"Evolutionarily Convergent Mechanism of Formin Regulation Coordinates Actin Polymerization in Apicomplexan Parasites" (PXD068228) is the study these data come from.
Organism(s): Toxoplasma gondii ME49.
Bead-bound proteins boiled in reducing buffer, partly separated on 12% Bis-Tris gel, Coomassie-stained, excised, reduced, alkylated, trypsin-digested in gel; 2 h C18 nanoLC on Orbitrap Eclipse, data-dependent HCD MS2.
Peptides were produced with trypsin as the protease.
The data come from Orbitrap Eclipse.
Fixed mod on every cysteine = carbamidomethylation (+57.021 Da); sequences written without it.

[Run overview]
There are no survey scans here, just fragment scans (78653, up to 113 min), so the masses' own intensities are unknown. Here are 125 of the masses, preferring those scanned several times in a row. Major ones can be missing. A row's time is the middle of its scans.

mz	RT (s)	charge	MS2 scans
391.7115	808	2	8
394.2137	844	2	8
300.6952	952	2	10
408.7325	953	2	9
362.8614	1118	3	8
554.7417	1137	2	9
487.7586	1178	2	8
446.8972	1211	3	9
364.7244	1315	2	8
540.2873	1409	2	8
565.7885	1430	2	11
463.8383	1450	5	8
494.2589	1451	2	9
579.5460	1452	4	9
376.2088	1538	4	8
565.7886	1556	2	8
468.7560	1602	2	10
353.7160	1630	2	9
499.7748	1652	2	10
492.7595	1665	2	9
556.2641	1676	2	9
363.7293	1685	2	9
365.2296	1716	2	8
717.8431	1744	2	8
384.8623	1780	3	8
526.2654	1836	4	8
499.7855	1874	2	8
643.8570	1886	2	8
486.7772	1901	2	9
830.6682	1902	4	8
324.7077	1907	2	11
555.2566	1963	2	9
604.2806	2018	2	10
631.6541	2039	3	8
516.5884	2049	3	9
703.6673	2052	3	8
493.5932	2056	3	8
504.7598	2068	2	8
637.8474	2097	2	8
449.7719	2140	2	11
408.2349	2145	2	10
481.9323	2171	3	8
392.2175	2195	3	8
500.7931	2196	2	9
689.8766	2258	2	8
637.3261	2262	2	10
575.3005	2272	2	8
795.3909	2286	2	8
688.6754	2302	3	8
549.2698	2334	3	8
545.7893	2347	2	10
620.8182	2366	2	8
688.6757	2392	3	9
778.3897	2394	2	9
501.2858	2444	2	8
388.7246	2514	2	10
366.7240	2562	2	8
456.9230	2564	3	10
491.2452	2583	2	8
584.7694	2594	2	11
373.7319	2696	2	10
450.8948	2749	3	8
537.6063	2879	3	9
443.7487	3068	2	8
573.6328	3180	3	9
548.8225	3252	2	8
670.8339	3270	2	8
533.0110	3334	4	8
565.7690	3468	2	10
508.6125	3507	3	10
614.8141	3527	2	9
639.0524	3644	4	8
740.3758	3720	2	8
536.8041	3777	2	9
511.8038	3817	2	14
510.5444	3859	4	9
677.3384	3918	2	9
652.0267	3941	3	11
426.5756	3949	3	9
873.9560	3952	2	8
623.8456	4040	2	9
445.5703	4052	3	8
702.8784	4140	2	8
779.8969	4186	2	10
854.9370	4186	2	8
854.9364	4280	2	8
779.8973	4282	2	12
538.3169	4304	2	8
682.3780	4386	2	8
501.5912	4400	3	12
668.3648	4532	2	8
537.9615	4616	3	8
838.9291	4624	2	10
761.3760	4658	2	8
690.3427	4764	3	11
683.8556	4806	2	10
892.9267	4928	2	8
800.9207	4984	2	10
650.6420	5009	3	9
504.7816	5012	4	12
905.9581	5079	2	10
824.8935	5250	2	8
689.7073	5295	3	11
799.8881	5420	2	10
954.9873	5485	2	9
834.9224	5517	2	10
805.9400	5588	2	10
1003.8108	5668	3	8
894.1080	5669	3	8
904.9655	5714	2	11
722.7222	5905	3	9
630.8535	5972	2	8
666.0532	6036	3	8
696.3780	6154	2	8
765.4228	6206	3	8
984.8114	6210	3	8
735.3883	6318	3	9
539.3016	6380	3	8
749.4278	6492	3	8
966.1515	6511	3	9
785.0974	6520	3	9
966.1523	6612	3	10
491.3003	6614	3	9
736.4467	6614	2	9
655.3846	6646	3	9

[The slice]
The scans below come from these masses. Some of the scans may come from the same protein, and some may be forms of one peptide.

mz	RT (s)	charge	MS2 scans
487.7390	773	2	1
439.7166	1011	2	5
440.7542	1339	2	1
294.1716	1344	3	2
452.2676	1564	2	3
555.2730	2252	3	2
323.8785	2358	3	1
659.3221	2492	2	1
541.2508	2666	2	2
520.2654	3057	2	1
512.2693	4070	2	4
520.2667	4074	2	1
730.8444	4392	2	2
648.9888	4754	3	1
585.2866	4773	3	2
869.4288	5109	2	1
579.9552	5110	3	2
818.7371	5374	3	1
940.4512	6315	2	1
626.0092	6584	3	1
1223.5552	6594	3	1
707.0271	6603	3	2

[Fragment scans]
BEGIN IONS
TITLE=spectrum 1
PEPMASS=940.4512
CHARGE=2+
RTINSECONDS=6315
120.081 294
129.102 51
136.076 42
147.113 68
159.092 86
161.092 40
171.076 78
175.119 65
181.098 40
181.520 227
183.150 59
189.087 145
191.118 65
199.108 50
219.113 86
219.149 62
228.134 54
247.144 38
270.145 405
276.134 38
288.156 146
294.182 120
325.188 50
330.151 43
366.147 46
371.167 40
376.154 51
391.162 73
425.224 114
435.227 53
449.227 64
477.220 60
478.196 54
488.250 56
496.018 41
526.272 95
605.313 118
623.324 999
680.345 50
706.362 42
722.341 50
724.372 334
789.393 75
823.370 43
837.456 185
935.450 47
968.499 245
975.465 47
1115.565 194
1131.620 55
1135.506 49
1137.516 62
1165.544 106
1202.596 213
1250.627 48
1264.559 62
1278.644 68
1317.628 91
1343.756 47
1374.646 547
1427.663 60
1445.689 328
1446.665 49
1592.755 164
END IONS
Potential peptides:
1. TSVFAGDSFMLTPTMFK	very strong
Source protein: DEAD/DEAH box helicase domain-containing protein (TGME49_294350, A0A125YTI6)
Interpreted peaks:
| m/z | ion |
|---|---|
| 120.081 | imm F |
| 129.102 | y1-H2O |
| 147.113 | y1 |
| 161.092 | a2 |
| 171.076 | b2-H2O |
| 181.098 | internal-TP-H2O |
| 189.087 | b2 |
| 191.118 | internal-FA-CO |
| 199.108 | internal-TP |
| 219.113 | internal-FA |
| 219.149 | internal-VF-CO |
| 247.144 | internal-VF |
| 270.145 | b3-H2O |
| 276.134 | internal-FAG |
| 288.156 | b3 |
| 294.182 | y2 |
| 330.151 | internal-PTM |
| 366.147 | internal-SFM |
| 391.162 | internal-FAGD |
| 425.224 | y3 |
| 435.227 | b4 |
| 477.220 | internal-PTMF |
| 488.250 | b5-H2O |
| 526.272 | y4 |
| 605.313 | y5-H2O |
| 623.324 | y5 |
| 706.362 | y6-H2O |
| 724.372 | y6 |
| 837.456 | y7 |
| 968.499 | y8 |
| 1115.565 | y9 |
| 1202.596 | y10 |
| 1317.628 | y11 |
| 1374.646 | y12 |
| 1427.663 | y13-H2O |
| 1445.689 | y13 |
| 1592.755 | y14 |

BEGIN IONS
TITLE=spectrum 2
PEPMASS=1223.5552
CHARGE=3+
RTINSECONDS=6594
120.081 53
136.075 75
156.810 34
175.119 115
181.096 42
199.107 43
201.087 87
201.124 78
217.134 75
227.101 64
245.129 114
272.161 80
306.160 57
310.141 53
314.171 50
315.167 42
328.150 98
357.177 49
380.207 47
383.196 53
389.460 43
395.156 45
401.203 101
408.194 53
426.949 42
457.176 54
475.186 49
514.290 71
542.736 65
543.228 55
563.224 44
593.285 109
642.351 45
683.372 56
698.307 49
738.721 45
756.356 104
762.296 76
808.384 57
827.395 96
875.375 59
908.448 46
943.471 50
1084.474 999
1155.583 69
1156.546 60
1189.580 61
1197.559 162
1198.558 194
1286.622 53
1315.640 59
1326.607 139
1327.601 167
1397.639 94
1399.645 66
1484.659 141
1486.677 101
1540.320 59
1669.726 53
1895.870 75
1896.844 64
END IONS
Potential peptides:
1. SLAELQDSVGDSTPFYPETM(+15.99)SAELPCAYTWMR	strong
Source protein: DEAD/DEAH box helicase domain-containing protein (TGME49_294350, A0A125YTI6)
Interpreted peaks:
| m/z | ion |
|---|---|
| 120.081 | imm F |
| 136.075 | imm Y |
| 175.119 | y1 |
| 181.096 | internal-TP-H2O |
| 199.107 | internal-TP |
| 201.087 | internal-AE |
| 201.124 | b2 |
| 217.134 | internal-PF-CO |
| 227.101 | internal-PE |
| 245.129 | internal-PF |
| 272.161 | b3 |
| 306.160 | y2 |
| 310.141 | internal-PET-H2O |
| 314.171 | internal-LAE |
| 328.150 | internal-PET |
| 357.177 | internal-LQD |
| 383.196 | b4-H2O |
| 401.203 | b4 |
| 408.194 | internal-PFY |
| 475.186 | internal-PETM(+15.99) |
| 514.290 | b5 |
| 542.736 | y8(2+) |
| 593.285 | y4 |
| 642.351 | b6 |
| 756.356 | y5 |
| 827.395 | y6 |
| 943.471 | b9 |
| 1084.474 | y8 |
| 1197.559 | y9 |
| 1198.558 | y9 13C |
| 1326.607 | y10 |
| 1327.601 | y10 13C |
| 1397.639 | y11 |
| 1484.659 | y12 |

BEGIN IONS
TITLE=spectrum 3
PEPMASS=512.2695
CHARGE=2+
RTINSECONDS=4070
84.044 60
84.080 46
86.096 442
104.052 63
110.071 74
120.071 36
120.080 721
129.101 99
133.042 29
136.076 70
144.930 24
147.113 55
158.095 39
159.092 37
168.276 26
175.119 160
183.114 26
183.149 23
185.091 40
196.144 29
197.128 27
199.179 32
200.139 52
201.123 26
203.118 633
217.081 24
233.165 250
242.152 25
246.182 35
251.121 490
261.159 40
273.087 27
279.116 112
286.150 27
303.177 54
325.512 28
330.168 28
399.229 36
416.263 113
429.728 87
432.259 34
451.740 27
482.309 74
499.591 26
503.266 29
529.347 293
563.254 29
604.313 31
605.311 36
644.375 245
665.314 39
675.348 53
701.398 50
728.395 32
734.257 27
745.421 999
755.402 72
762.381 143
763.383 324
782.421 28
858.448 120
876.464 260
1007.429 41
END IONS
Potential peptides:
1. FMTDLLQR	very strong
Source protein: DEAD/DEAH box helicase domain-containing protein (TGME49_294350, A0A125YTI6)
Interpreted peaks:
| m/z | ion |
|---|---|
| 84.044 | imm Q-NH3 |
| 86.096 | imm L/I |
| 104.052 | imm M |
| 120.080 | imm F |
| 158.095 | y1-NH3 |
| 175.119 | y1 |
| 217.081 | internal-TD |
| 242.152 | internal-LQ |
| 251.121 | a2 |
| 279.116 | b2 |
| 286.150 | y2-NH3 |
| 303.177 | y2 |
| 330.168 | internal-TDL |
| 416.263 | y3 |
| 429.728 | y7-H2O(2+) |
| 503.266 | parent-H2O(2+) |
| 529.347 | y4 |
| 644.375 | y5 |
| 728.395 | y6-NH3 |
| 745.421 | y6 |
| 858.448 | y7-H2O |
| 876.464 | y7 |

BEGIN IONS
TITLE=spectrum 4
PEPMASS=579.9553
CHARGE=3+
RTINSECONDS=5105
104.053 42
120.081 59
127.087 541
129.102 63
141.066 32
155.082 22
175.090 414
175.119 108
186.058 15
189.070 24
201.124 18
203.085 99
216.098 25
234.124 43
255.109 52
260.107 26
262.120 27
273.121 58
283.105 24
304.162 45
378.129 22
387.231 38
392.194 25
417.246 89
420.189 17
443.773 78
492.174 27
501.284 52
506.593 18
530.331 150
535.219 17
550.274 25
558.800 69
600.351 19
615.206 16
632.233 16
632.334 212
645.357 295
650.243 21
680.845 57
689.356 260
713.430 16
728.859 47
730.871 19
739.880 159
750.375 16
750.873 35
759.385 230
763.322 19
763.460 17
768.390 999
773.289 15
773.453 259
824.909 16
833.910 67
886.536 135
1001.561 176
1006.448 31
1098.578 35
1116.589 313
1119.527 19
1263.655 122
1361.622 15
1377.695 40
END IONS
Potential peptides:
1. AMGTNFDDIKDILER	very strong
Source protein: DEAD/DEAH box helicase domain-containing protein (TGME49_294350, A0A125YTI6)
Interpreted peaks:
| m/z | ion |
|---|---|
| 104.053 | imm M |
| 120.081 | imm F |
| 175.090 | a2 |
| 175.119 | y1 |
| 189.070 | internal-MG |
| 203.085 | b2 |
| 216.098 | internal-TN |
| 234.124 | internal-NF-CO |
| 255.109 | internal-GTN-H2O |
| 260.107 | b3 |
| 262.120 | internal-NF |
| 273.121 | internal-GTN |
| 304.162 | y2 |
| 378.129 | internal-FDD |
| 387.231 | y6(2+) |
| 417.246 | y3 |
| 420.189 | internal-GTNF |
| 443.773 | y7(2+) |
| 492.174 | internal-NFDD |
| 501.284 | y8(2+) |
| 530.331 | y4 |
| 558.800 | y9(2+) |
| 632.334 | y10(2+) |
| 645.357 | y5 |
| 680.845 | y11-NH3(2+) |
| 689.356 | y11(2+) |
| 730.871 | y12-H2O(2+) |
| 739.880 | y12(2+) |
| 759.385 | y13-H2O(2+) |
| 768.390 | y13(2+) |
| 773.453 | y6 |
| 824.909 | y14-H2O(2+) |
| 833.910 | y14(2+) |
| 886.536 | y7 |
| 1001.561 | y8 |
| 1098.578 | y9-H2O |
| 1116.589 | y9 |
| 1263.655 | y10 |
| 1377.695 | y11 |

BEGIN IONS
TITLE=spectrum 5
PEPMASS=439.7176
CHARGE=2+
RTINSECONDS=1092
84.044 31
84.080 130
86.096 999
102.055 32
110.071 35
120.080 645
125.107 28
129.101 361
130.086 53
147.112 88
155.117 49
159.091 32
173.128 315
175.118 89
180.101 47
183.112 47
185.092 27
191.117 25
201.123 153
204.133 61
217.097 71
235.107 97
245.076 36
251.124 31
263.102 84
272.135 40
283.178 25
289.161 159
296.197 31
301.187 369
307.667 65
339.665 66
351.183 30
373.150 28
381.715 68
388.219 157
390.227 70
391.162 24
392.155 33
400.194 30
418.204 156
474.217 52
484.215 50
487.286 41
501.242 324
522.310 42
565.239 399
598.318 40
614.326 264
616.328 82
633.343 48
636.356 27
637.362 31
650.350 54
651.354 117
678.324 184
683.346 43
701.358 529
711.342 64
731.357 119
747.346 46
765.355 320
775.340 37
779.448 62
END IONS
Potential peptides:
1. FDEVSPGK	very strong
Source protein: DEAD/DEAH box helicase domain-containing protein (TGME49_294350, A0A125YTI6)
Interpreted peaks:
| m/z | ion |
|---|---|
| 84.044 | imm E-H2O |
| 84.080 | imm K-NH3 |
| 102.055 | imm E |
| 120.080 | imm F |
| 129.101 | y1-H2O |
| 130.086 | y1-NH3 |
| 147.112 | y1 |
| 204.133 | y2 |
| 235.107 | a2 |
| 263.102 | b2 |
| 283.178 | y3-H2O |
| 301.187 | y3 |
| 388.219 | y4 |
| 487.286 | y5 |
| 598.318 | y6-H2O |
| 616.328 | y6 |
| 731.357 | y7 |
Probable second peptide in the scan: LSIM(+15.99)ENR, charge 2, m/z 439.72; its peaks: y1 175.118, b2 201.123, y2 289.161, y3 418.204, y4 565.239, y5 678.324, y6 765.355

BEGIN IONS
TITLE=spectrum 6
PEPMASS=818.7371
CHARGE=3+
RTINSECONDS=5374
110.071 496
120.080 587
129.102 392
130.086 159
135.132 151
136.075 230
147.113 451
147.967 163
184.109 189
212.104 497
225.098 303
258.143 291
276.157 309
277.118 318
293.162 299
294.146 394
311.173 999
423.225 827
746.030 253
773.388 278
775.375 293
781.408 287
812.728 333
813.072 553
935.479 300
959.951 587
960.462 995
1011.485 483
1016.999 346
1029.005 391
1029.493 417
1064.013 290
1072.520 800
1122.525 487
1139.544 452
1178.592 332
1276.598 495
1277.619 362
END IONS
Potential peptides:
1. NPVSHSVIACLHQTMNEIFEK	very strong
Source protein: DEAD/DEAH box helicase domain-containing protein (TGME49_294350, A0A125YTI6)
Interpreted peaks:
| m/z | ion |
|---|---|
| 110.071 | imm H |
| 120.080 | imm F |
| 129.102 | y1-H2O |
| 130.086 | y1-NH3 |
| 147.113 | y1 |
| 184.109 | a2 |
| 212.104 | b2 |
| 225.098 | internal-SH |
| 258.143 | y2-H2O |
| 276.157 | y2 |
| 277.118 | internal-FE |
| 293.162 | b3-H2O |
| 294.146 | b3-NH3 |
| 311.173 | b3 |
| 423.225 | y3 |
| 812.728 | parent-H2O(3+) |
| 959.951 | b17(2+) |
| 1011.485 | y8 |
| 1029.005 | y17(2+) |
| 1064.013 | y18-NH3(2+) |
| 1072.520 | y18(2+) |
| 1122.525 | y9-NH3 |
| 1139.544 | y9 |
| 1178.592 | b11 |
| 1276.598 | y10 |

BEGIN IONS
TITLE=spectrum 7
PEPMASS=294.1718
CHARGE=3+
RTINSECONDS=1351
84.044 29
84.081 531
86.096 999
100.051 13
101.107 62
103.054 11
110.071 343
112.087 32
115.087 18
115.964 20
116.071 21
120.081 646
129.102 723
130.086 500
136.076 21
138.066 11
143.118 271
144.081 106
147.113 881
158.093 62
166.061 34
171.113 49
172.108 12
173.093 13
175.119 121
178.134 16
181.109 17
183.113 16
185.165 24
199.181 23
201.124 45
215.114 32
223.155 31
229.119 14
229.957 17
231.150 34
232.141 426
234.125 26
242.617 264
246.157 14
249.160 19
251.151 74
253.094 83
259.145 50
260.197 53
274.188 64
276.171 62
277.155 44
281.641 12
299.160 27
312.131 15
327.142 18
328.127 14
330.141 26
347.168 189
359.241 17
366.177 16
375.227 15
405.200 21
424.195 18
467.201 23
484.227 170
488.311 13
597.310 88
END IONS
Potential peptides:
1. LGLLHDGR	very strong
Source protein: DEAD/DEAH box helicase domain-containing protein (TGME49_294350, A0A125YTI6)
Interpreted peaks:
| m/z | ion |
|---|---|
| 86.096 | imm L/I |
| 110.071 | imm H |
| 112.087 | imm R-NH3 |
| 143.118 | a2 |
| 158.093 | y1-NH3 |
| 171.113 | b2 |
| 175.119 | y1 |
| 215.114 | y2-NH3 |
| 223.155 | internal-LH-CO |
| 232.141 | y2 |
| 242.617 | y4(2+) |
| 251.151 | internal-LH |
| 253.094 | internal-HD |
| 299.160 | y5(2+) |
| 330.141 | y3-NH3 |
| 347.168 | y3 |
| 366.177 | internal-LHD |
| 467.201 | y4-NH3 |
| 484.227 | y4 |
| 597.310 | y5 |

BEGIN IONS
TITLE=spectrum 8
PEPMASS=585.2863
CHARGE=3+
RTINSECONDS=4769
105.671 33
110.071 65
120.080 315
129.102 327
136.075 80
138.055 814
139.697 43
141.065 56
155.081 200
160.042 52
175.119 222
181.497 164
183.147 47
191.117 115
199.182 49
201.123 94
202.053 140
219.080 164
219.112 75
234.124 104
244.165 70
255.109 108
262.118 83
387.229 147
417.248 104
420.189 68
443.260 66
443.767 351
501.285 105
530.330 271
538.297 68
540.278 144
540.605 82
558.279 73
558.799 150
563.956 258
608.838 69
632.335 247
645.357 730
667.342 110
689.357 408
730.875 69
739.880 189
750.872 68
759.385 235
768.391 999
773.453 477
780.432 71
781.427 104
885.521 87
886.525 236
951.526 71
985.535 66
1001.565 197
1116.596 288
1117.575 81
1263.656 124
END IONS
Against scan 4, this peptide measures about 15.99 Da heavier. Recurring here: scan 4's y8(2+), y9, y9(2+), y10, y10(2+), y11(2+), y12(2+) and y13(2+). Moved by the same mass: scan 4's b2 to 219.080.
Potential peptides:
1. AM(+15.99)GTNFDDIKDILER	very strong
Source protein: DEAD/DEAH box helicase domain-containing protein (TGME49_294350, A0A125YTI6)
Interpreted peaks:
| m/z | ion |
|---|---|
| 120.080 | imm F |
| 155.081 | b2-CH4SO |
| 175.119 | y1 |
| 219.080 | b2 |
| 234.124 | internal-NF-CO |
| 262.118 | internal-NF |
| 387.229 | y6(2+) |
| 417.248 | y3 |
| 420.189 | internal-GTNF |
| 443.767 | y7(2+) |
| 501.285 | y8(2+) |
| 530.330 | y4 |
| 558.799 | y9(2+) |
| 563.956 | parent-CH4SO(3+) |
| 632.335 | y10(2+) |
| 645.357 | y5 |
| 689.357 | y11(2+) |
| 730.875 | y12-H2O(2+) |
| 739.880 | y12(2+) |
| 759.385 | y13-H2O(2+) |
| 768.391 | y13(2+) |
| 773.453 | y6 |
| 1001.565 | y8 |
| 1116.596 | y9 |
| 1263.656 | y10 |

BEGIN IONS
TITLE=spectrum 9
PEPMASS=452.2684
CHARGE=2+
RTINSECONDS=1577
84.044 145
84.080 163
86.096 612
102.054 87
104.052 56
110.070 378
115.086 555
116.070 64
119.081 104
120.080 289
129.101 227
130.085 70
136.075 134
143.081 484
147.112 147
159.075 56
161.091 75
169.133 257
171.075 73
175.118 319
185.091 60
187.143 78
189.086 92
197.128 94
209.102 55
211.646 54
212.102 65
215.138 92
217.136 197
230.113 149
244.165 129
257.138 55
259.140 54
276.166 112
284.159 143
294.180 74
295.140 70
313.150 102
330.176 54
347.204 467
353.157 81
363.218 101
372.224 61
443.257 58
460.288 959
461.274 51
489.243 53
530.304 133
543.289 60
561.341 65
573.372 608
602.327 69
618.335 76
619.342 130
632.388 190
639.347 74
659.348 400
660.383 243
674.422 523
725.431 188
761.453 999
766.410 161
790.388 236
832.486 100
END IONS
Potential peptides:
1. AASTLLATR	very strong
Source protein: DEAD/DEAH box helicase domain-containing protein (TGME49_294350, A0A125YTI6)
Interpreted peaks:
| m/z | ion |
|---|---|
| 86.096 | imm L/I |
| 115.086 | a2 |
| 143.081 | b2 |
| 159.075 | internal-AS |
| 161.091 | internal-ST-CO |
| 171.075 | internal-ST-H2O |
| 175.118 | y1 |
| 187.143 | internal-TL-CO |
| 189.086 | internal-ST |
| 197.128 | internal-TL-H2O |
| 212.102 | b3-H2O |
| 215.138 | internal-TL |
| 230.113 | b3 |
| 259.140 | y2-NH3 |
| 276.166 | y2 |
| 313.150 | b4-H2O |
| 330.176 | y3-NH3 |
| 347.204 | y3 |
| 372.224 | y7-H2O(2+) |
| 443.257 | parent-H2O(2+) |
| 460.288 | y4 |
| 573.372 | y5 |
| 674.422 | y6 |
| 761.453 | y7 |
| 832.486 | y8 |

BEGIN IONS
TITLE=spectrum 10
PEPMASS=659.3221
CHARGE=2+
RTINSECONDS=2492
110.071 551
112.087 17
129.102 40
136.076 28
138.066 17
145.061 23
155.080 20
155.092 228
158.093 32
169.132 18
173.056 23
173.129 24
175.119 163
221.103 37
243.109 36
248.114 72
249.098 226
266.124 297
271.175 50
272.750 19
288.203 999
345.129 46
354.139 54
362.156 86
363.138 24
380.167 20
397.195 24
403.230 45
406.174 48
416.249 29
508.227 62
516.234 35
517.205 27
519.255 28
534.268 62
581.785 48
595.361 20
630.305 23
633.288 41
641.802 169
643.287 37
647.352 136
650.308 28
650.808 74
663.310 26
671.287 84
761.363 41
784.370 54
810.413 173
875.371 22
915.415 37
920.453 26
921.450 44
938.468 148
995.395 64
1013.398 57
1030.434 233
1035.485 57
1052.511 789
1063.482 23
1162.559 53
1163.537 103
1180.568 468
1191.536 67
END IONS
Potential peptides:
1. HQNQYLMDLR	very strong
Source protein: DEAD/DEAH box helicase domain-containing protein (TGME49_294350, A0A125YTI6)
Interpreted peaks:
| m/z | ion |
|---|---|
| 110.071 | imm H |
| 112.087 | imm R-NH3 |
| 136.076 | imm Y |
| 158.093 | y1-NH3 |
| 175.119 | y1 |
| 243.109 | internal-QN |
| 248.114 | b2-H2O |
| 249.098 | b2-NH3 |
| 266.124 | b2 |
| 271.175 | y2-NH3 |
| 288.203 | y2 |
| 362.156 | b3-H2O |
| 363.138 | b3-NH3 |
| 380.167 | b3 |
| 397.195 | y6-NH3(2+) |
| 403.230 | y3 |
| 406.174 | internal-NQY |
| 508.227 | b4 |
| 519.255 | internal-NQYL |
| 534.268 | y4 |
| 581.785 | y9-H2O(2+) |
| 647.352 | y5 |
| 650.308 | parent-H2O(2+) |
| 650.808 | parent-NH3(2+) |
| 671.287 | b5 |
| 784.370 | b6 |
| 810.413 | y6 |
| 915.415 | b7 |
| 920.453 | y7-H2O |
| 921.450 | y7-NH3 |
| 938.468 | y7 |
| 1013.398 | b8-NH3 |
| 1030.434 | b8 |
| 1035.485 | y8-NH3 |
| 1052.511 | y8 |
| 1162.559 | y9-H2O |
| 1163.537 | y9-NH3 |
| 1180.568 | y9 |

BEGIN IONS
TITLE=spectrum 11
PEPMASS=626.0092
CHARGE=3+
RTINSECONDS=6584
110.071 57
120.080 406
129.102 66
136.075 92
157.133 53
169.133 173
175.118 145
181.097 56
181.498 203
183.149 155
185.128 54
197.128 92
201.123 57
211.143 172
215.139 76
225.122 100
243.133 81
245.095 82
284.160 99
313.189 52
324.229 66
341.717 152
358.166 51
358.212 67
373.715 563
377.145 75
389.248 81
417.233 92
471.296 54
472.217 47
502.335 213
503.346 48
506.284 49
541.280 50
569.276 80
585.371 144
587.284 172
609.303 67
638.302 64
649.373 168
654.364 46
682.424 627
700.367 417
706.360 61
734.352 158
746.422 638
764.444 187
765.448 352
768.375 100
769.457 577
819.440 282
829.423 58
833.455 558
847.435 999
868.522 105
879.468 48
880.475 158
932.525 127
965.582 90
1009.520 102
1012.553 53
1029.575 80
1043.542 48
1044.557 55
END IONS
Potential peptides:
1. LPIFGGDFPVSPM(+15.99)LTLR	very strong
Source protein: DEAD/DEAH box helicase domain-containing protein (TGME49_294350, A0A125YTI6)
Interpreted peaks:
| m/z | ion |
|---|---|
| 120.080 | imm F |
| 169.133 | internal-PV-CO |
| 175.118 | y1 |
| 183.149 | a2 |
| 197.128 | internal-PV |
| 211.143 | b2 |
| 215.139 | internal-LT |
| 245.095 | internal-PM(+15.99) |
| 284.160 | internal-PVS |
| 324.229 | b3 |
| 341.717 | y6-CH4SO(2+) |
| 358.212 | internal-PIF |
| 373.715 | y6(2+) |
| 377.145 | internal-FGGD |
| 389.248 | y3 |
| 417.233 | y7(2+) |
| 471.296 | b4 |
| 502.335 | y4 |
| 506.284 | y9-H2O(2+) |
| 585.371 | y5-CH4SO |
| 587.284 | internal-PIFGGD |
| 649.373 | y5 |
| 682.424 | y6-CH4SO |
| 700.367 | b7 |
| 746.422 | y6 |
| 768.375 | y14-NH3(2+) |
| 769.457 | y7-CH4SO |
| 819.440 | a8 |
| 829.423 | b8-H2O |
| 833.455 | y7 |
| 847.435 | b8 |
| 868.522 | y8-CH4SO |
| 932.525 | y8 |
| 965.582 | y9-CH4SO |
| 1012.553 | y9-NH3 |
| 1029.575 | y9 |

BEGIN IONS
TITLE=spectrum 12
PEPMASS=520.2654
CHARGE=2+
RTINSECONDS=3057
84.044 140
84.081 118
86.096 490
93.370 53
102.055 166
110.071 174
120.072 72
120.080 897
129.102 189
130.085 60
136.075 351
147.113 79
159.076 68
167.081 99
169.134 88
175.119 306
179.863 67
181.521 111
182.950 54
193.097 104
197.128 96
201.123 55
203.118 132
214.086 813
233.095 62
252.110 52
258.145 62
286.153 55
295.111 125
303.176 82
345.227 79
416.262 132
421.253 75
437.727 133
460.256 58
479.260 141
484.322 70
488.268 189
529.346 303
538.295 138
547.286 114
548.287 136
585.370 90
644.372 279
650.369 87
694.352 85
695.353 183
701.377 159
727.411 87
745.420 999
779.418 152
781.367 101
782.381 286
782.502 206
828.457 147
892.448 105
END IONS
Compared with scan 3, the neutral mass is about 15.99 Da heavier. Recurring here: scan 3's y1, y2, y3, y4, y5 and y6. Moved by the same mass: that scan's b2 to 295.111, y7 to 892.448.
Potential peptides:
1. FM(+15.99)TDLLQR	very strong
Source protein: DEAD/DEAH box helicase domain-containing protein (TGME49_294350, A0A125YTI6)
Interpreted peaks:
| m/z | ion |
|---|---|
| 84.044 | imm Q-NH3 |
| 86.096 | imm L/I |
| 120.080 | imm F |
| 175.119 | y1 |
| 286.153 | y2-NH3 |
| 295.111 | b2 |
| 303.176 | y2 |
| 416.262 | y3 |
| 437.727 | y7-H2O(2+) |
| 488.268 | parent-CH4SO(2+) |
| 529.346 | y4 |
| 644.372 | y5 |
| 727.411 | y6-H2O |
| 745.420 | y6 |
| 828.457 | y7-CH4SO |
| 892.448 | y7 |

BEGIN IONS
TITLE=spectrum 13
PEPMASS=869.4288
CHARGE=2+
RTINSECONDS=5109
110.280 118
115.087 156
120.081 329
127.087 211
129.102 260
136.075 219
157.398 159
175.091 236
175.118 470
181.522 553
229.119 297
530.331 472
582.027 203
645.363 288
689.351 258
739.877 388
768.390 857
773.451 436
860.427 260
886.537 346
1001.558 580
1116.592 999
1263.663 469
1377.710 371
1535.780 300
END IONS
Same neutral mass as scan 4, at another charge and at about the same time. Recurring here: scan 4's y7, y8, y9, y10, y11, y11(2+), y12(2+) and y13(2+).
Potential peptides:
1. AMGTNFDDIKDILER	very strong
Source protein: DEAD/DEAH box helicase domain-containing protein (TGME49_294350, A0A125YTI6)
Interpreted peaks:
| m/z | ion |
|---|---|
| 120.081 | imm F |
| 175.091 | a2 |
| 175.118 | y1 |
| 229.119 | internal-DI |
| 530.331 | y4 |
| 645.363 | y5 |
| 689.351 | y11(2+) |
| 739.877 | y12(2+) |
| 768.390 | y13(2+) |
| 773.451 | y6 |
| 860.427 | parent-H2O(2+) |
| 886.537 | y7 |
| 1001.558 | y8 |
| 1116.592 | y9 |
| 1263.663 | y10 |
| 1377.710 | y11 |
| 1535.780 | y13 |

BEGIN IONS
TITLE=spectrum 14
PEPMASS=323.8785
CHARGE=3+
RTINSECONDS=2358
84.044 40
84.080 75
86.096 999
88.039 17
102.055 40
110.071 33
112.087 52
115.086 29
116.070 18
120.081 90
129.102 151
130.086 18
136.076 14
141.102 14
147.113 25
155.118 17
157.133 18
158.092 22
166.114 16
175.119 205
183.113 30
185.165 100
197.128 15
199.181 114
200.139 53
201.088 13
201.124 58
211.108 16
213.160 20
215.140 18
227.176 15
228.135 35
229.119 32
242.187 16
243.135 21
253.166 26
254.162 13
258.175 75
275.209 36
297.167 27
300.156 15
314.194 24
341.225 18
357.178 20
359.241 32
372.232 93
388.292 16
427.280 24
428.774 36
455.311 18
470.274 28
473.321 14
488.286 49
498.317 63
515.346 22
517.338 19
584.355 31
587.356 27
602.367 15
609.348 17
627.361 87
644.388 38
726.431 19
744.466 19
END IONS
Potential peptides:
1. LLVEALRR	very strong
Source protein: DEAD/DEAH box helicase domain-containing protein (TGME49_294350, A0A125YTI6)
Interpreted peaks:
| m/z | ion |
|---|---|
| 84.044 | imm E-H2O |
| 86.096 | imm L/I |
| 102.055 | imm E |
| 112.087 | imm R-NH3 |
| 158.092 | y1-NH3 |
| 166.114 | y2(2+) |
| 175.119 | y1 |
| 185.165 | internal-LV-CO |
| 199.181 | a2 |
| 201.088 | internal-EA |
| 201.124 | internal-VE-CO |
| 211.108 | internal-VE-H2O |
| 213.160 | internal-LV |
| 227.176 | b2 |
| 229.119 | internal-VE |
| 258.175 | y4(2+) |
| 300.156 | internal-VEA |
| 314.194 | y2-NH3 |
| 372.232 | y6(2+) |
| 427.280 | y3-NH3 |
| 428.774 | y7(2+) |
| 470.274 | internal-EALR |
| 498.317 | y4-NH3 |
| 515.346 | y4 |
| 627.361 | y5-NH3 |
| 644.388 | y5 |
| 726.431 | y6-NH3 |

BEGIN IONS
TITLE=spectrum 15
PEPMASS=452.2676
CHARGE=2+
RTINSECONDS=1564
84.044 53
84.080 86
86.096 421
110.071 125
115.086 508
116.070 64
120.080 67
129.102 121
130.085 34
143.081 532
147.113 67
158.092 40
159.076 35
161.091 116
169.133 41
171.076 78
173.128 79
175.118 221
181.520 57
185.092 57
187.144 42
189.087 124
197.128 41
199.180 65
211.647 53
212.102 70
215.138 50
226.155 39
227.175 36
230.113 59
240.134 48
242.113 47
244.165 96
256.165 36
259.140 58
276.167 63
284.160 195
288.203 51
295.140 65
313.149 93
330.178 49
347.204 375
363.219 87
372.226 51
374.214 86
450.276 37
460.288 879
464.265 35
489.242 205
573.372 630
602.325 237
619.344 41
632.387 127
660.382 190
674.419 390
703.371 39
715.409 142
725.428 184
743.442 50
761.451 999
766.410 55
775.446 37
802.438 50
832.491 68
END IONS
Same precursor as scan 9 and at about the same time. Recurring here: scan 9's y1, y2, y3, y4, y5, y6, y7 and y8.
Potential peptides:
1. AASTLLATR	very strong
Source protein: DEAD/DEAH box helicase domain-containing protein (TGME49_294350, A0A125YTI6)
Interpreted peaks:
| m/z | ion |
|---|---|
| 86.096 | imm L/I |
| 115.086 | a2 |
| 143.081 | b2 |
| 158.092 | y1-NH3 |
| 159.076 | internal-AS |
| 175.118 | y1 |
| 187.144 | internal-TL-CO |
| 197.128 | internal-TL-H2O |
| 199.180 | internal-LL-CO |
| 212.102 | b3-H2O |
| 215.138 | internal-TL |
| 227.175 | internal-LL |
| 230.113 | b3 |
| 259.140 | y2-NH3 |
| 276.167 | y2 |
| 313.149 | b4-H2O |
| 330.178 | y3-NH3 |
| 347.204 | y3 |
| 372.226 | y7-H2O(2+) |
| 460.288 | y4 |
| 573.372 | y5 |
| 674.419 | y6 |
| 743.442 | y7-H2O |
| 761.451 | y7 |
| 832.491 | y8 |
Probable second peptide in the scan: TSLIDQAR, charge 2, m/z 452.25; its peaks: b2 189.087, y3 374.214, y4 489.242, y5 602.325, y6 715.409, y7 802.438

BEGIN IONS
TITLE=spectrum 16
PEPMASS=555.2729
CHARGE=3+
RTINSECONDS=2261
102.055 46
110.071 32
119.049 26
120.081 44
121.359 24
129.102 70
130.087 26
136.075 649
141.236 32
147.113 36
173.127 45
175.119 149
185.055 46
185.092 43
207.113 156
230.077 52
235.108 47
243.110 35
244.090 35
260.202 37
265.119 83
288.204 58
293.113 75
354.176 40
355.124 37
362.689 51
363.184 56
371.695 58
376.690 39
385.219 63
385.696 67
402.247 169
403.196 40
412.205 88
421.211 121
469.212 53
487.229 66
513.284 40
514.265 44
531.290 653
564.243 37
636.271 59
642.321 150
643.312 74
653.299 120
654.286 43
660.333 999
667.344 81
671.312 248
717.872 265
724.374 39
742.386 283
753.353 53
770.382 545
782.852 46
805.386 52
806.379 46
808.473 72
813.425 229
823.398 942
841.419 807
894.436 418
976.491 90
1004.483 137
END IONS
Potential peptides:
1. DNTRPSVAYEENLR	very strong
Source protein: DEAD/DEAH box helicase domain-containing protein (TGME49_294350, A0A125YTI6)
Interpreted peaks:
| m/z | ion |
|---|---|
| 102.055 | imm E |
| 136.075 | imm Y |
| 175.119 | y1 |
| 185.092 | internal-PS |
| 207.113 | internal-AY-CO |
| 230.077 | b2 |
| 235.108 | internal-AY |
| 265.119 | internal-YE-CO |
| 288.204 | y2 |
| 293.113 | internal-YE |
| 376.690 | b7-H2O(2+) |
| 385.219 | y3-NH3 |
| 385.696 | b7(2+) |
| 402.247 | y3 |
| 403.196 | y6-H2O(2+) |
| 412.205 | y6(2+) |
| 421.211 | b8(2+) |
| 469.212 | b4-H2O |
| 487.229 | b4 |
| 513.284 | y4-H2O |
| 514.265 | y4-NH3 |
| 531.290 | y4 |
| 642.321 | y5-H2O |
| 643.312 | y5-NH3 |
| 653.299 | b6-H2O |
| 654.286 | b6-NH3 |
| 660.333 | y5 |
| 667.344 | y11(2+) |
| 671.312 | b6 |
| 717.872 | y12(2+) |
| 742.386 | a7 |
| 753.353 | b7-NH3 |
| 770.382 | b7 |
| 805.386 | y6-H2O |
| 813.425 | a8 |
| 823.398 | y6 |
| 841.419 | b8 |
| 894.436 | y7 |
| 976.491 | a9 |
| 1004.483 | b9 |

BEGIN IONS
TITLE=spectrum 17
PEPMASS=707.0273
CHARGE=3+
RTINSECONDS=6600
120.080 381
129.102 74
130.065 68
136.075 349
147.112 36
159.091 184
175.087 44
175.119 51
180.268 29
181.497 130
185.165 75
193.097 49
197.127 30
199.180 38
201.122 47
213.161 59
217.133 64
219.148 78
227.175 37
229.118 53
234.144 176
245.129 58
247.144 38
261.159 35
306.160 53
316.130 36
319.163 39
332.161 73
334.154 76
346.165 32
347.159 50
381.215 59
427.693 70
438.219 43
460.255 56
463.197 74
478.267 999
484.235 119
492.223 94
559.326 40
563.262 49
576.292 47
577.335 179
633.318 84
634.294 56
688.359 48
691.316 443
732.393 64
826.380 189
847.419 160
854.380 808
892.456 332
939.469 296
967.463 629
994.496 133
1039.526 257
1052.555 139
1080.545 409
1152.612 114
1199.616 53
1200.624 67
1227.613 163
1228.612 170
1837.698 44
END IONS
Potential peptides:
1. RGYDAAGYILFWEVPFSK	very strong
Source protein: DEAD/DEAH box helicase domain-containing protein (TGME49_294350, A0A125YTI6)
Interpreted peaks:
| m/z | ion |
|---|---|
| 120.080 | imm F |
| 129.102 | y1-H2O |
| 136.075 | imm Y |
| 147.112 | y1 |
| 159.091 | imm W |
| 197.127 | internal-VP |
| 199.180 | internal-IL-CO |
| 201.122 | internal-EV-CO |
| 217.133 | internal-PF-CO |
| 227.175 | internal-IL |
| 229.118 | internal-EV |
| 234.144 | y2 |
| 245.129 | internal-PF |
| 261.159 | internal-LF |
| 306.160 | internal-FW-CO |
| 316.130 | internal-WE |
| 332.161 | internal-PFS |
| 334.154 | internal-FW |
| 346.165 | b7(2+) |
| 381.215 | y3 |
| 427.693 | b8(2+) |
| 438.219 | y7-NH3(2+) |
| 460.255 | y4-H2O |
| 463.197 | internal-FWE |
| 478.267 | y4 |
| 484.235 | b9(2+) |
| 492.223 | b4 |
| 559.326 | y5-H2O |
| 563.262 | b5 |
| 577.335 | y5 |
| 634.294 | b6 |
| 688.359 | y6-H2O |
| 691.316 | b7 |
| 826.380 | a8 |
| 854.380 | b8 |
| 892.456 | y7 |
| 939.469 | a9 |
| 967.463 | b9 |
| 1039.526 | y8 |
| 1052.555 | a10 |
| 1080.545 | b10 |
| 1152.612 | y9 |
| 1199.616 | a11 |
| 1200.624 | a11 13C |
| 1227.613 | b11 |
| 1228.612 | b11 13C |

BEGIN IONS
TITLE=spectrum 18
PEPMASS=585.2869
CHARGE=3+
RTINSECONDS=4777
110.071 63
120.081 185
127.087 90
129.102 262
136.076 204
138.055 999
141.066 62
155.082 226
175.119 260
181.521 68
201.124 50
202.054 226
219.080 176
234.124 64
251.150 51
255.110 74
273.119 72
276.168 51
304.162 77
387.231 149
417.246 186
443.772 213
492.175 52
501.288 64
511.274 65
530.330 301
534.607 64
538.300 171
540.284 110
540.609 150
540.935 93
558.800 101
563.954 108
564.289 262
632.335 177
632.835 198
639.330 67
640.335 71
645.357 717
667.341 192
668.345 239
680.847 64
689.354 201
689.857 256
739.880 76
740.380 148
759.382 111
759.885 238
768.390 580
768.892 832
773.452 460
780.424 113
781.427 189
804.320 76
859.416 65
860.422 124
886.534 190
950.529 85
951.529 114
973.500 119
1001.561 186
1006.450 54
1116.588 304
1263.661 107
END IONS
Same precursor as scan 8 and at about the same time. Recurring here: that scan's y8(2+), y9, y9(2+), y10, y10(2+), y11(2+), y12(2+) and y13(2+).
Potential peptides:
1. AM(+15.99)GTNFDDIKDILER	very strong
Source protein: DEAD/DEAH box helicase domain-containing protein (TGME49_294350, A0A125YTI6)
Interpreted peaks:
| m/z | ion |
|---|---|
| 120.081 | imm F |
| 155.082 | b2-CH4SO |
| 175.119 | y1 |
| 219.080 | b2 |
| 255.110 | internal-GTN-H2O |
| 273.119 | internal-GTN |
| 304.162 | y2 |
| 387.231 | y6(2+) |
| 417.246 | y3 |
| 443.772 | y7(2+) |
| 492.175 | internal-NFDD |
| 501.288 | y8(2+) |
| 530.330 | y4 |
| 558.800 | y9(2+) |
| 563.954 | parent-CH4SO(3+) |
| 632.335 | y10(2+) |
| 632.835 | y10(2+) 13C |
| 645.357 | y5 |
| 680.847 | y11-NH3(2+) |
| 689.354 | y11(2+) |
| 689.857 | y11(2+) 13C |
| 739.880 | y12(2+) |
| 759.382 | y13-H2O(2+) |
| 768.390 | y13(2+) |
| 768.892 | y13(2+) 13C |
| 773.452 | y6 |
| 804.320 | b8-CH4SO |
| 886.534 | y7 |
| 1001.561 | y8 |
| 1116.588 | y9 |
| 1263.661 | y10 |
Probable second peptide in the scan: HLLM(+15.99)QYGLIEYVTR, charge 3, m/z 584.64; its peaks: b2 251.150, y2 276.168, b4 511.274, y4 538.300, b5 639.330, y5 667.341, y6 780.424, b7 859.416, y8 950.529

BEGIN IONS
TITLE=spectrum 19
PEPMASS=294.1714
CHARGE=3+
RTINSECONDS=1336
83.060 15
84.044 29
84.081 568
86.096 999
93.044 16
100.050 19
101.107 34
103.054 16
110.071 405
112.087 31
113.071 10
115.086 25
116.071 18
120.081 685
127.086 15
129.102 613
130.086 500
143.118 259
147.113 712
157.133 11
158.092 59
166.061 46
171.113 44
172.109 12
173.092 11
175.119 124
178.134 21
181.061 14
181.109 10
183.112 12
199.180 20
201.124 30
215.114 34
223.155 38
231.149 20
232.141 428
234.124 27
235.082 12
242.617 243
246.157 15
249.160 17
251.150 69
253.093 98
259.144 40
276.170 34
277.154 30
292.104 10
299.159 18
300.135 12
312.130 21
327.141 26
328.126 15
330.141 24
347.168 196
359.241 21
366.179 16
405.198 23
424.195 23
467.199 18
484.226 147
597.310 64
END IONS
The same precursor as scan 7 and at about the same time. The peaks in common include scan 7's b2, y1, y2, y3, y4, y4(2+), y5 and y5(2+).
Potential peptides:
1. LGLLHDGR	very strong
Source protein: DEAD/DEAH box helicase domain-containing protein (TGME49_294350, A0A125YTI6)
Interpreted peaks:
| m/z | ion |
|---|---|
| 86.096 | imm L/I |
| 110.071 | imm H |
| 112.087 | imm R-NH3 |
| 143.118 | a2 |
| 158.092 | y1-NH3 |
| 171.113 | b2 |
| 175.119 | y1 |
| 215.114 | y2-NH3 |
| 223.155 | internal-LH-CO |
| 232.141 | y2 |
| 242.617 | y4(2+) |
| 251.150 | internal-LH |
| 253.093 | internal-HD |
| 299.159 | y5(2+) |
| 330.141 | y3-NH3 |
| 347.168 | y3 |
| 366.179 | internal-LHD |
| 467.199 | y4-NH3 |
| 484.226 | y4 |
| 597.310 | y5 |

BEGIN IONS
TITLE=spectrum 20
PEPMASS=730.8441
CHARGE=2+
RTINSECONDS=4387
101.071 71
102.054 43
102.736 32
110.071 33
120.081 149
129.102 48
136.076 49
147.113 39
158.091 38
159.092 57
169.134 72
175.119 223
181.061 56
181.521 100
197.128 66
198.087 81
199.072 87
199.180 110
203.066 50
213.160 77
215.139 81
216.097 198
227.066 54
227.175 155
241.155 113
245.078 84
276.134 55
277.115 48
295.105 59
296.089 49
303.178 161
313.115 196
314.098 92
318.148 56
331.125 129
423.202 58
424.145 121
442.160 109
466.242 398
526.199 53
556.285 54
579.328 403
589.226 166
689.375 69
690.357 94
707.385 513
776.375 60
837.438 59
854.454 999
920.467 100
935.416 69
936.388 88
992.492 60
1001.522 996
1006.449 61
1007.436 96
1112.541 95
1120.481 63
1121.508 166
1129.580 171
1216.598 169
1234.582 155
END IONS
Potential peptides:
1. EDSQFFQLYQR	very strong
Source protein: DEAD/DEAH box helicase domain-containing protein (TGME49_294350, A0A125YTI6)
Interpreted peaks:
| m/z | ion |
|---|---|
| 101.071 | imm Q |
| 102.054 | a1 |
| 120.081 | imm F |
| 136.076 | imm Y |
| 158.091 | y1-NH3 |
| 175.119 | y1 |
| 198.087 | internal-SQ-H2O |
| 203.066 | internal-DS |
| 216.097 | internal-SQ |
| 227.066 | b2-H2O |
| 245.078 | b2 |
| 276.134 | internal-QF |
| 303.178 | y2 |
| 313.115 | internal-DSQ-H2O |
| 314.098 | b3-H2O |
| 331.125 | internal-DSQ |
| 423.202 | internal-QFF |
| 442.160 | b4-H2O |
| 466.242 | y3 |
| 579.328 | y4 |
| 589.226 | b5-H2O |
| 690.357 | y5-NH3 |
| 707.385 | y5 |
| 854.454 | y6 |
| 1001.522 | y7 |
| 1129.580 | y8 |

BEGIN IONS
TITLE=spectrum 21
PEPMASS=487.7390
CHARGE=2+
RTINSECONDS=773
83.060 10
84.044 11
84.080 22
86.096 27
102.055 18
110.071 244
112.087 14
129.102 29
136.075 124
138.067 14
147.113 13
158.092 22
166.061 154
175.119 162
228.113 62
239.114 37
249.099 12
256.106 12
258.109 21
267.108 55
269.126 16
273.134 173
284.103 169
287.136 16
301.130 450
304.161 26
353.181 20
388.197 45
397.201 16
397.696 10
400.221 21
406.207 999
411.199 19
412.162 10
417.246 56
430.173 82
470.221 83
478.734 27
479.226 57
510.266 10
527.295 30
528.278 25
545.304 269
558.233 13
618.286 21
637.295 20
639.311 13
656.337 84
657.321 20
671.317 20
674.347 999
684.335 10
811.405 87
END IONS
Potential peptides:
1. YHEQLER	very strong
Source protein: DEAD/DEAH box helicase domain-containing protein (TGME49_294350, A0A125YTI6)
Interpreted peaks:
| m/z | ion |
|---|---|
| 84.044 | imm E-H2O |
| 86.096 | imm L/I |
| 102.055 | imm E |
| 110.071 | imm H |
| 112.087 | imm R-NH3 |
| 136.075 | imm Y |
| 158.092 | y1-NH3 |
| 175.119 | y1 |
| 239.114 | internal-HE-CO |
| 249.099 | internal-HE-H2O |
| 258.109 | internal-EQ |
| 267.108 | internal-HE |
| 273.134 | a2 |
| 287.136 | y2-NH3 |
| 301.130 | b2 |
| 304.161 | y2 |
| 397.201 | y6-H2O(2+) |
| 397.696 | y6-NH3(2+) |
| 400.221 | y3-NH3 |
| 406.207 | y6(2+) |
| 412.162 | b3-H2O |
| 417.246 | y3 |
| 430.173 | b3 |
| 478.734 | parent-H2O(2+) |
| 479.226 | parent-NH3(2+) |
| 527.295 | y4-H2O |
| 528.278 | y4-NH3 |
| 545.304 | y4 |
| 558.233 | b4 |
| 656.337 | y5-H2O |
| 657.321 | y5-NH3 |
| 671.317 | b5 |
| 674.347 | y5 |
| 811.405 | y6 |

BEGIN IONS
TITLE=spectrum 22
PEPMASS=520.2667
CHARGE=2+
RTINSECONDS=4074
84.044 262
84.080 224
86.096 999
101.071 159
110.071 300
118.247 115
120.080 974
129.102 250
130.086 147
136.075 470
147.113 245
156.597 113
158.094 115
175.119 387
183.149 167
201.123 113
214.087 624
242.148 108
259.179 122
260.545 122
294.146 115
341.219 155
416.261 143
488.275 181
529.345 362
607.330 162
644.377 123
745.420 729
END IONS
The same precursor as scan 12, but 17 min later. Shared peaks include scan 12's y1, y3, y4, y5 and y6.
Potential peptides:
1. FM(+15.99)TDLLQR	very strong
Source protein: DEAD/DEAH box helicase domain-containing protein (TGME49_294350, A0A125YTI6)
Interpreted peaks:
| m/z | ion |
|---|---|
| 84.044 | imm Q-NH3 |
| 86.096 | imm L/I |
| 101.071 | imm Q |
| 120.080 | imm F |
| 158.094 | y1-NH3 |
| 175.119 | y1 |
| 242.148 | internal-LQ |
| 416.261 | y3 |
| 529.345 | y4 |
| 644.377 | y5 |
| 745.420 | y6 |

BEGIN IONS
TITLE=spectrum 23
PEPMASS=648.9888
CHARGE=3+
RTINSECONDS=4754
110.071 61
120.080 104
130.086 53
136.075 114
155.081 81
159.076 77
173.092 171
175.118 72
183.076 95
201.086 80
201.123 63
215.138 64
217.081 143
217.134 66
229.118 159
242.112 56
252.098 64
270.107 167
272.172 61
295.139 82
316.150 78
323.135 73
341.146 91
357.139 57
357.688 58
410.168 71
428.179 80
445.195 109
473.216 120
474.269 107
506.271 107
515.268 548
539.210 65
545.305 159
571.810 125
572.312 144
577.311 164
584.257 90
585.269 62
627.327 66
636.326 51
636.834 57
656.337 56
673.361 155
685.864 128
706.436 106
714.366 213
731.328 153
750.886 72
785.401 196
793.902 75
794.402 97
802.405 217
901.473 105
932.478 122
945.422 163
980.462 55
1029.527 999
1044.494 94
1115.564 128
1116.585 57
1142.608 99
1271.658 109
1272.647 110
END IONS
Potential peptides:
1. EASASEVELPFAHASFPR	very strong
Source protein: DEAD/DEAH box helicase domain-containing protein (TGME49_294350, A0A125YTI6)
Interpreted peaks:
| m/z | ion |
|---|---|
| 110.071 | imm H |
| 120.080 | imm F |
| 159.076 | internal-AS |
| 173.092 | a2 |
| 175.118 | y1 |
| 183.076 | b2-H2O |
| 201.086 | b2 |
| 201.123 | internal-EV-CO |
| 217.081 | internal-SE |
| 229.118 | internal-EV |
| 270.107 | b3-H2O |
| 272.172 | y2 |
| 316.150 | internal-SEV |
| 341.146 | b4-H2O |
| 357.688 | y6(2+) |
| 428.179 | b5-H2O |
| 445.195 | internal-SEVE |
| 506.271 | y4 |
| 515.268 | y9(2+) |
| 571.810 | y10(2+) |
| 572.312 | y10(2+) 13C |
| 577.311 | y5 |
| 627.327 | y11-H2O(2+) |
| 636.326 | y11(2+) |
| 685.864 | y12(2+) |
| 714.366 | y6 |
| 785.401 | y7 |
| 793.902 | y14(2+) |
| 794.402 | y14(2+) 13C |
| 932.478 | y8 |
| 1029.527 | y9 |
| 1142.608 | y10 |
| 1271.658 | y11 |

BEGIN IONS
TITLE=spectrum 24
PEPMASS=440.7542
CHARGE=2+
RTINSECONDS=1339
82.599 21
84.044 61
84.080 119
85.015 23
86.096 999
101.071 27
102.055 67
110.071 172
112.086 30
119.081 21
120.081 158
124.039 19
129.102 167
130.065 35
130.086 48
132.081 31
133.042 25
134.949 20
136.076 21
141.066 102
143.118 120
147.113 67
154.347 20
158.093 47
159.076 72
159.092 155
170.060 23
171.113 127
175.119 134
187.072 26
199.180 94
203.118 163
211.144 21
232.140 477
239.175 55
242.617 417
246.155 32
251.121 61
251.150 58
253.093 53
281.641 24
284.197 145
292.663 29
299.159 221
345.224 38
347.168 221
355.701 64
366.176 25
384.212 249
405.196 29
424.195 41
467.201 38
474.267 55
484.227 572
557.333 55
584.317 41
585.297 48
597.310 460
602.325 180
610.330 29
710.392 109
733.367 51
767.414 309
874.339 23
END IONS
Same neutral mass as scan 7, at another charge and at about the same time. The peaks in common include scan 7's b2, y1, y2, y3, y4, y4(2+), y5 and y5(2+).
Potential peptides:
1. LGLLHDGR	very strong
Source protein: DEAD/DEAH box helicase domain-containing protein (TGME49_294350, A0A125YTI6)
Interpreted peaks:
| m/z | ion |
|---|---|
| 86.096 | imm L/I |
| 110.071 | imm H |
| 112.086 | imm R-NH3 |
| 143.118 | a2 |
| 158.093 | y1-NH3 |
| 171.113 | b2 |
| 175.119 | y1 |
| 232.140 | y2 |
| 242.617 | y4(2+) |
| 251.150 | internal-LH |
| 253.093 | internal-HD |
| 284.197 | b3 |
| 299.159 | y5(2+) |
| 347.168 | y3 |
| 355.701 | y6(2+) |
| 366.176 | internal-LHD |
| 384.212 | y7(2+) |
| 467.201 | y4-NH3 |
| 484.227 | y4 |
| 597.310 | y5 |
| 710.392 | y6 |
| 767.414 | y7 |

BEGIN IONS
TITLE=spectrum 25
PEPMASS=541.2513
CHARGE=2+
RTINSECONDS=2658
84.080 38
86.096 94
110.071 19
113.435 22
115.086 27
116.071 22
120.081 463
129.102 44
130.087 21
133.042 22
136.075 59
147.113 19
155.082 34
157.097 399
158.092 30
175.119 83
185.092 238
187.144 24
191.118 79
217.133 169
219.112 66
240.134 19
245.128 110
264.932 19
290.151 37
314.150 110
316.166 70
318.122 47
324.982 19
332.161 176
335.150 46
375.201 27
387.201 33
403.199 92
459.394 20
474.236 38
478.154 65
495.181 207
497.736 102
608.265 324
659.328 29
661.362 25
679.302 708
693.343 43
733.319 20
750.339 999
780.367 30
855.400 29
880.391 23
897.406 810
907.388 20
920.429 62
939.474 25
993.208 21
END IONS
Potential peptides:
1. SPFAAICCR	very strong
Source protein: DEAD/DEAH box helicase domain-containing protein (TGME49_294350, A0A125YTI6)
Interpreted peaks:
| m/z | ion |
|---|---|
| 86.096 | imm L/I |
| 120.081 | imm F |
| 133.042 | imm C(cam) |
| 157.097 | a2 |
| 158.092 | y1-NH3 |
| 175.119 | y1 |
| 185.092 | b2 |
| 191.118 | internal-FA-CO |
| 217.133 | internal-PF-CO |
| 219.112 | internal-FA |
| 245.128 | internal-PF |
| 290.151 | internal-FAA |
| 314.150 | b3-H2O |
| 316.166 | internal-PFA |
| 318.122 | y2-NH3 |
| 332.161 | b3 |
| 335.150 | y2 |
| 375.201 | a4 |
| 387.201 | internal-PFAA |
| 403.199 | b4 |
| 474.236 | b5 |
| 478.154 | y3-NH3 |
| 495.181 | y3 |
| 497.736 | y8(2+) |
| 608.265 | y4 |
| 679.302 | y5 |
| 733.319 | y6-NH3 |
| 750.339 | y6 |
| 897.406 | y7 |
| 907.388 | b8 |

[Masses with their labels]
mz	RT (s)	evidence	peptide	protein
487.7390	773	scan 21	YHEQLER	DEAD/DEAH box helicase domain-containing protein (A0A125YTI6)
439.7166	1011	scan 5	FDEVSPGK	DEAD/DEAH box helicase domain-containing protein (A0A125YTI6)
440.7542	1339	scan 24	LGLLHDGR	DEAD/DEAH box helicase domain-containing protein (A0A125YTI6)
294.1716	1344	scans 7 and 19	LGLLHDGR	DEAD/DEAH box helicase domain-containing protein (A0A125YTI6)
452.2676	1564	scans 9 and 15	AASTLLATR	DEAD/DEAH box helicase domain-containing protein (A0A125YTI6)
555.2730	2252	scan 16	DNTRPSVAYEENLR	DEAD/DEAH box helicase domain-containing protein (A0A125YTI6)
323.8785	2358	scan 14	LLVEALRR	DEAD/DEAH box helicase domain-containing protein (A0A125YTI6)
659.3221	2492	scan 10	HQNQYLMDLR	DEAD/DEAH box helicase domain-containing protein (A0A125YTI6)
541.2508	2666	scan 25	SPFAAICCR	DEAD/DEAH box helicase domain-containing protein (A0A125YTI6)
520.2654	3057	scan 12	FM(+15.99)TDLLQR	DEAD/DEAH box helicase domain-containing protein (A0A125YTI6)
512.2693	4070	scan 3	FMTDLLQR	DEAD/DEAH box helicase domain-containing protein (A0A125YTI6)
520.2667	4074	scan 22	FM(+15.99)TDLLQR	DEAD/DEAH box helicase domain-containing protein (A0A125YTI6)
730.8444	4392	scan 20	EDSQFFQLYQR	DEAD/DEAH box helicase domain-containing protein (A0A125YTI6)
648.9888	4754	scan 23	EASASEVELPFAHASFPR	DEAD/DEAH box helicase domain-containing protein (A0A125YTI6)
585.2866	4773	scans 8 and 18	AM(+15.99)GTNFDDIKDILER	DEAD/DEAH box helicase domain-containing protein (A0A125YTI6)
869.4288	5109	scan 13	AMGTNFDDIKDILER	DEAD/DEAH box helicase domain-containing protein (A0A125YTI6)
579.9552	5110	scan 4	AMGTNFDDIKDILER	DEAD/DEAH box helicase domain-containing protein (A0A125YTI6)
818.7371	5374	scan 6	NPVSHSVIACLHQTMNEIFEK	DEAD/DEAH box helicase domain-containing protein (A0A125YTI6)
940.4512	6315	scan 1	TSVFAGDSFMLTPTMFK	DEAD/DEAH box helicase domain-containing protein (A0A125YTI6)
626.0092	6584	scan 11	LPIFGGDFPVSPM(+15.99)LTLR	DEAD/DEAH box helicase domain-containing protein (A0A125YTI6)
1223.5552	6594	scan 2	SLAELQDSVGDSTPFYPETM(+15.99)SAELPCAYTWMR	DEAD/DEAH box helicase domain-containing protein (A0A125YTI6)
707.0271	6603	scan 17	RGYDAAGYILFWEVPFSK	DEAD/DEAH box helicase domain-containing protein (A0A125YTI6)

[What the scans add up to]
- Scans 1, 2, 3, 4, 5, 6, 7, 8, 9, 10, 11, 12, 13, 14, 15, 16, 17, 18, 19, 20, 21, 22, 23, 24 and 25: 17 peptides of DEAD/DEAH box helicase domain-containing protein (TGME49_294350, A0A125YTI6). These scans cover residues 1864-1878, 1890-1897, 1942-1958, 1967-1984, 1993-2009, 2013-2019, 2053-2066, 2075-2090, 2232-2258, 2277-2287, 2296-2304, 2311-2342, 2358-2367, 2378-2385 and 2411-2431 of its 2434 residues.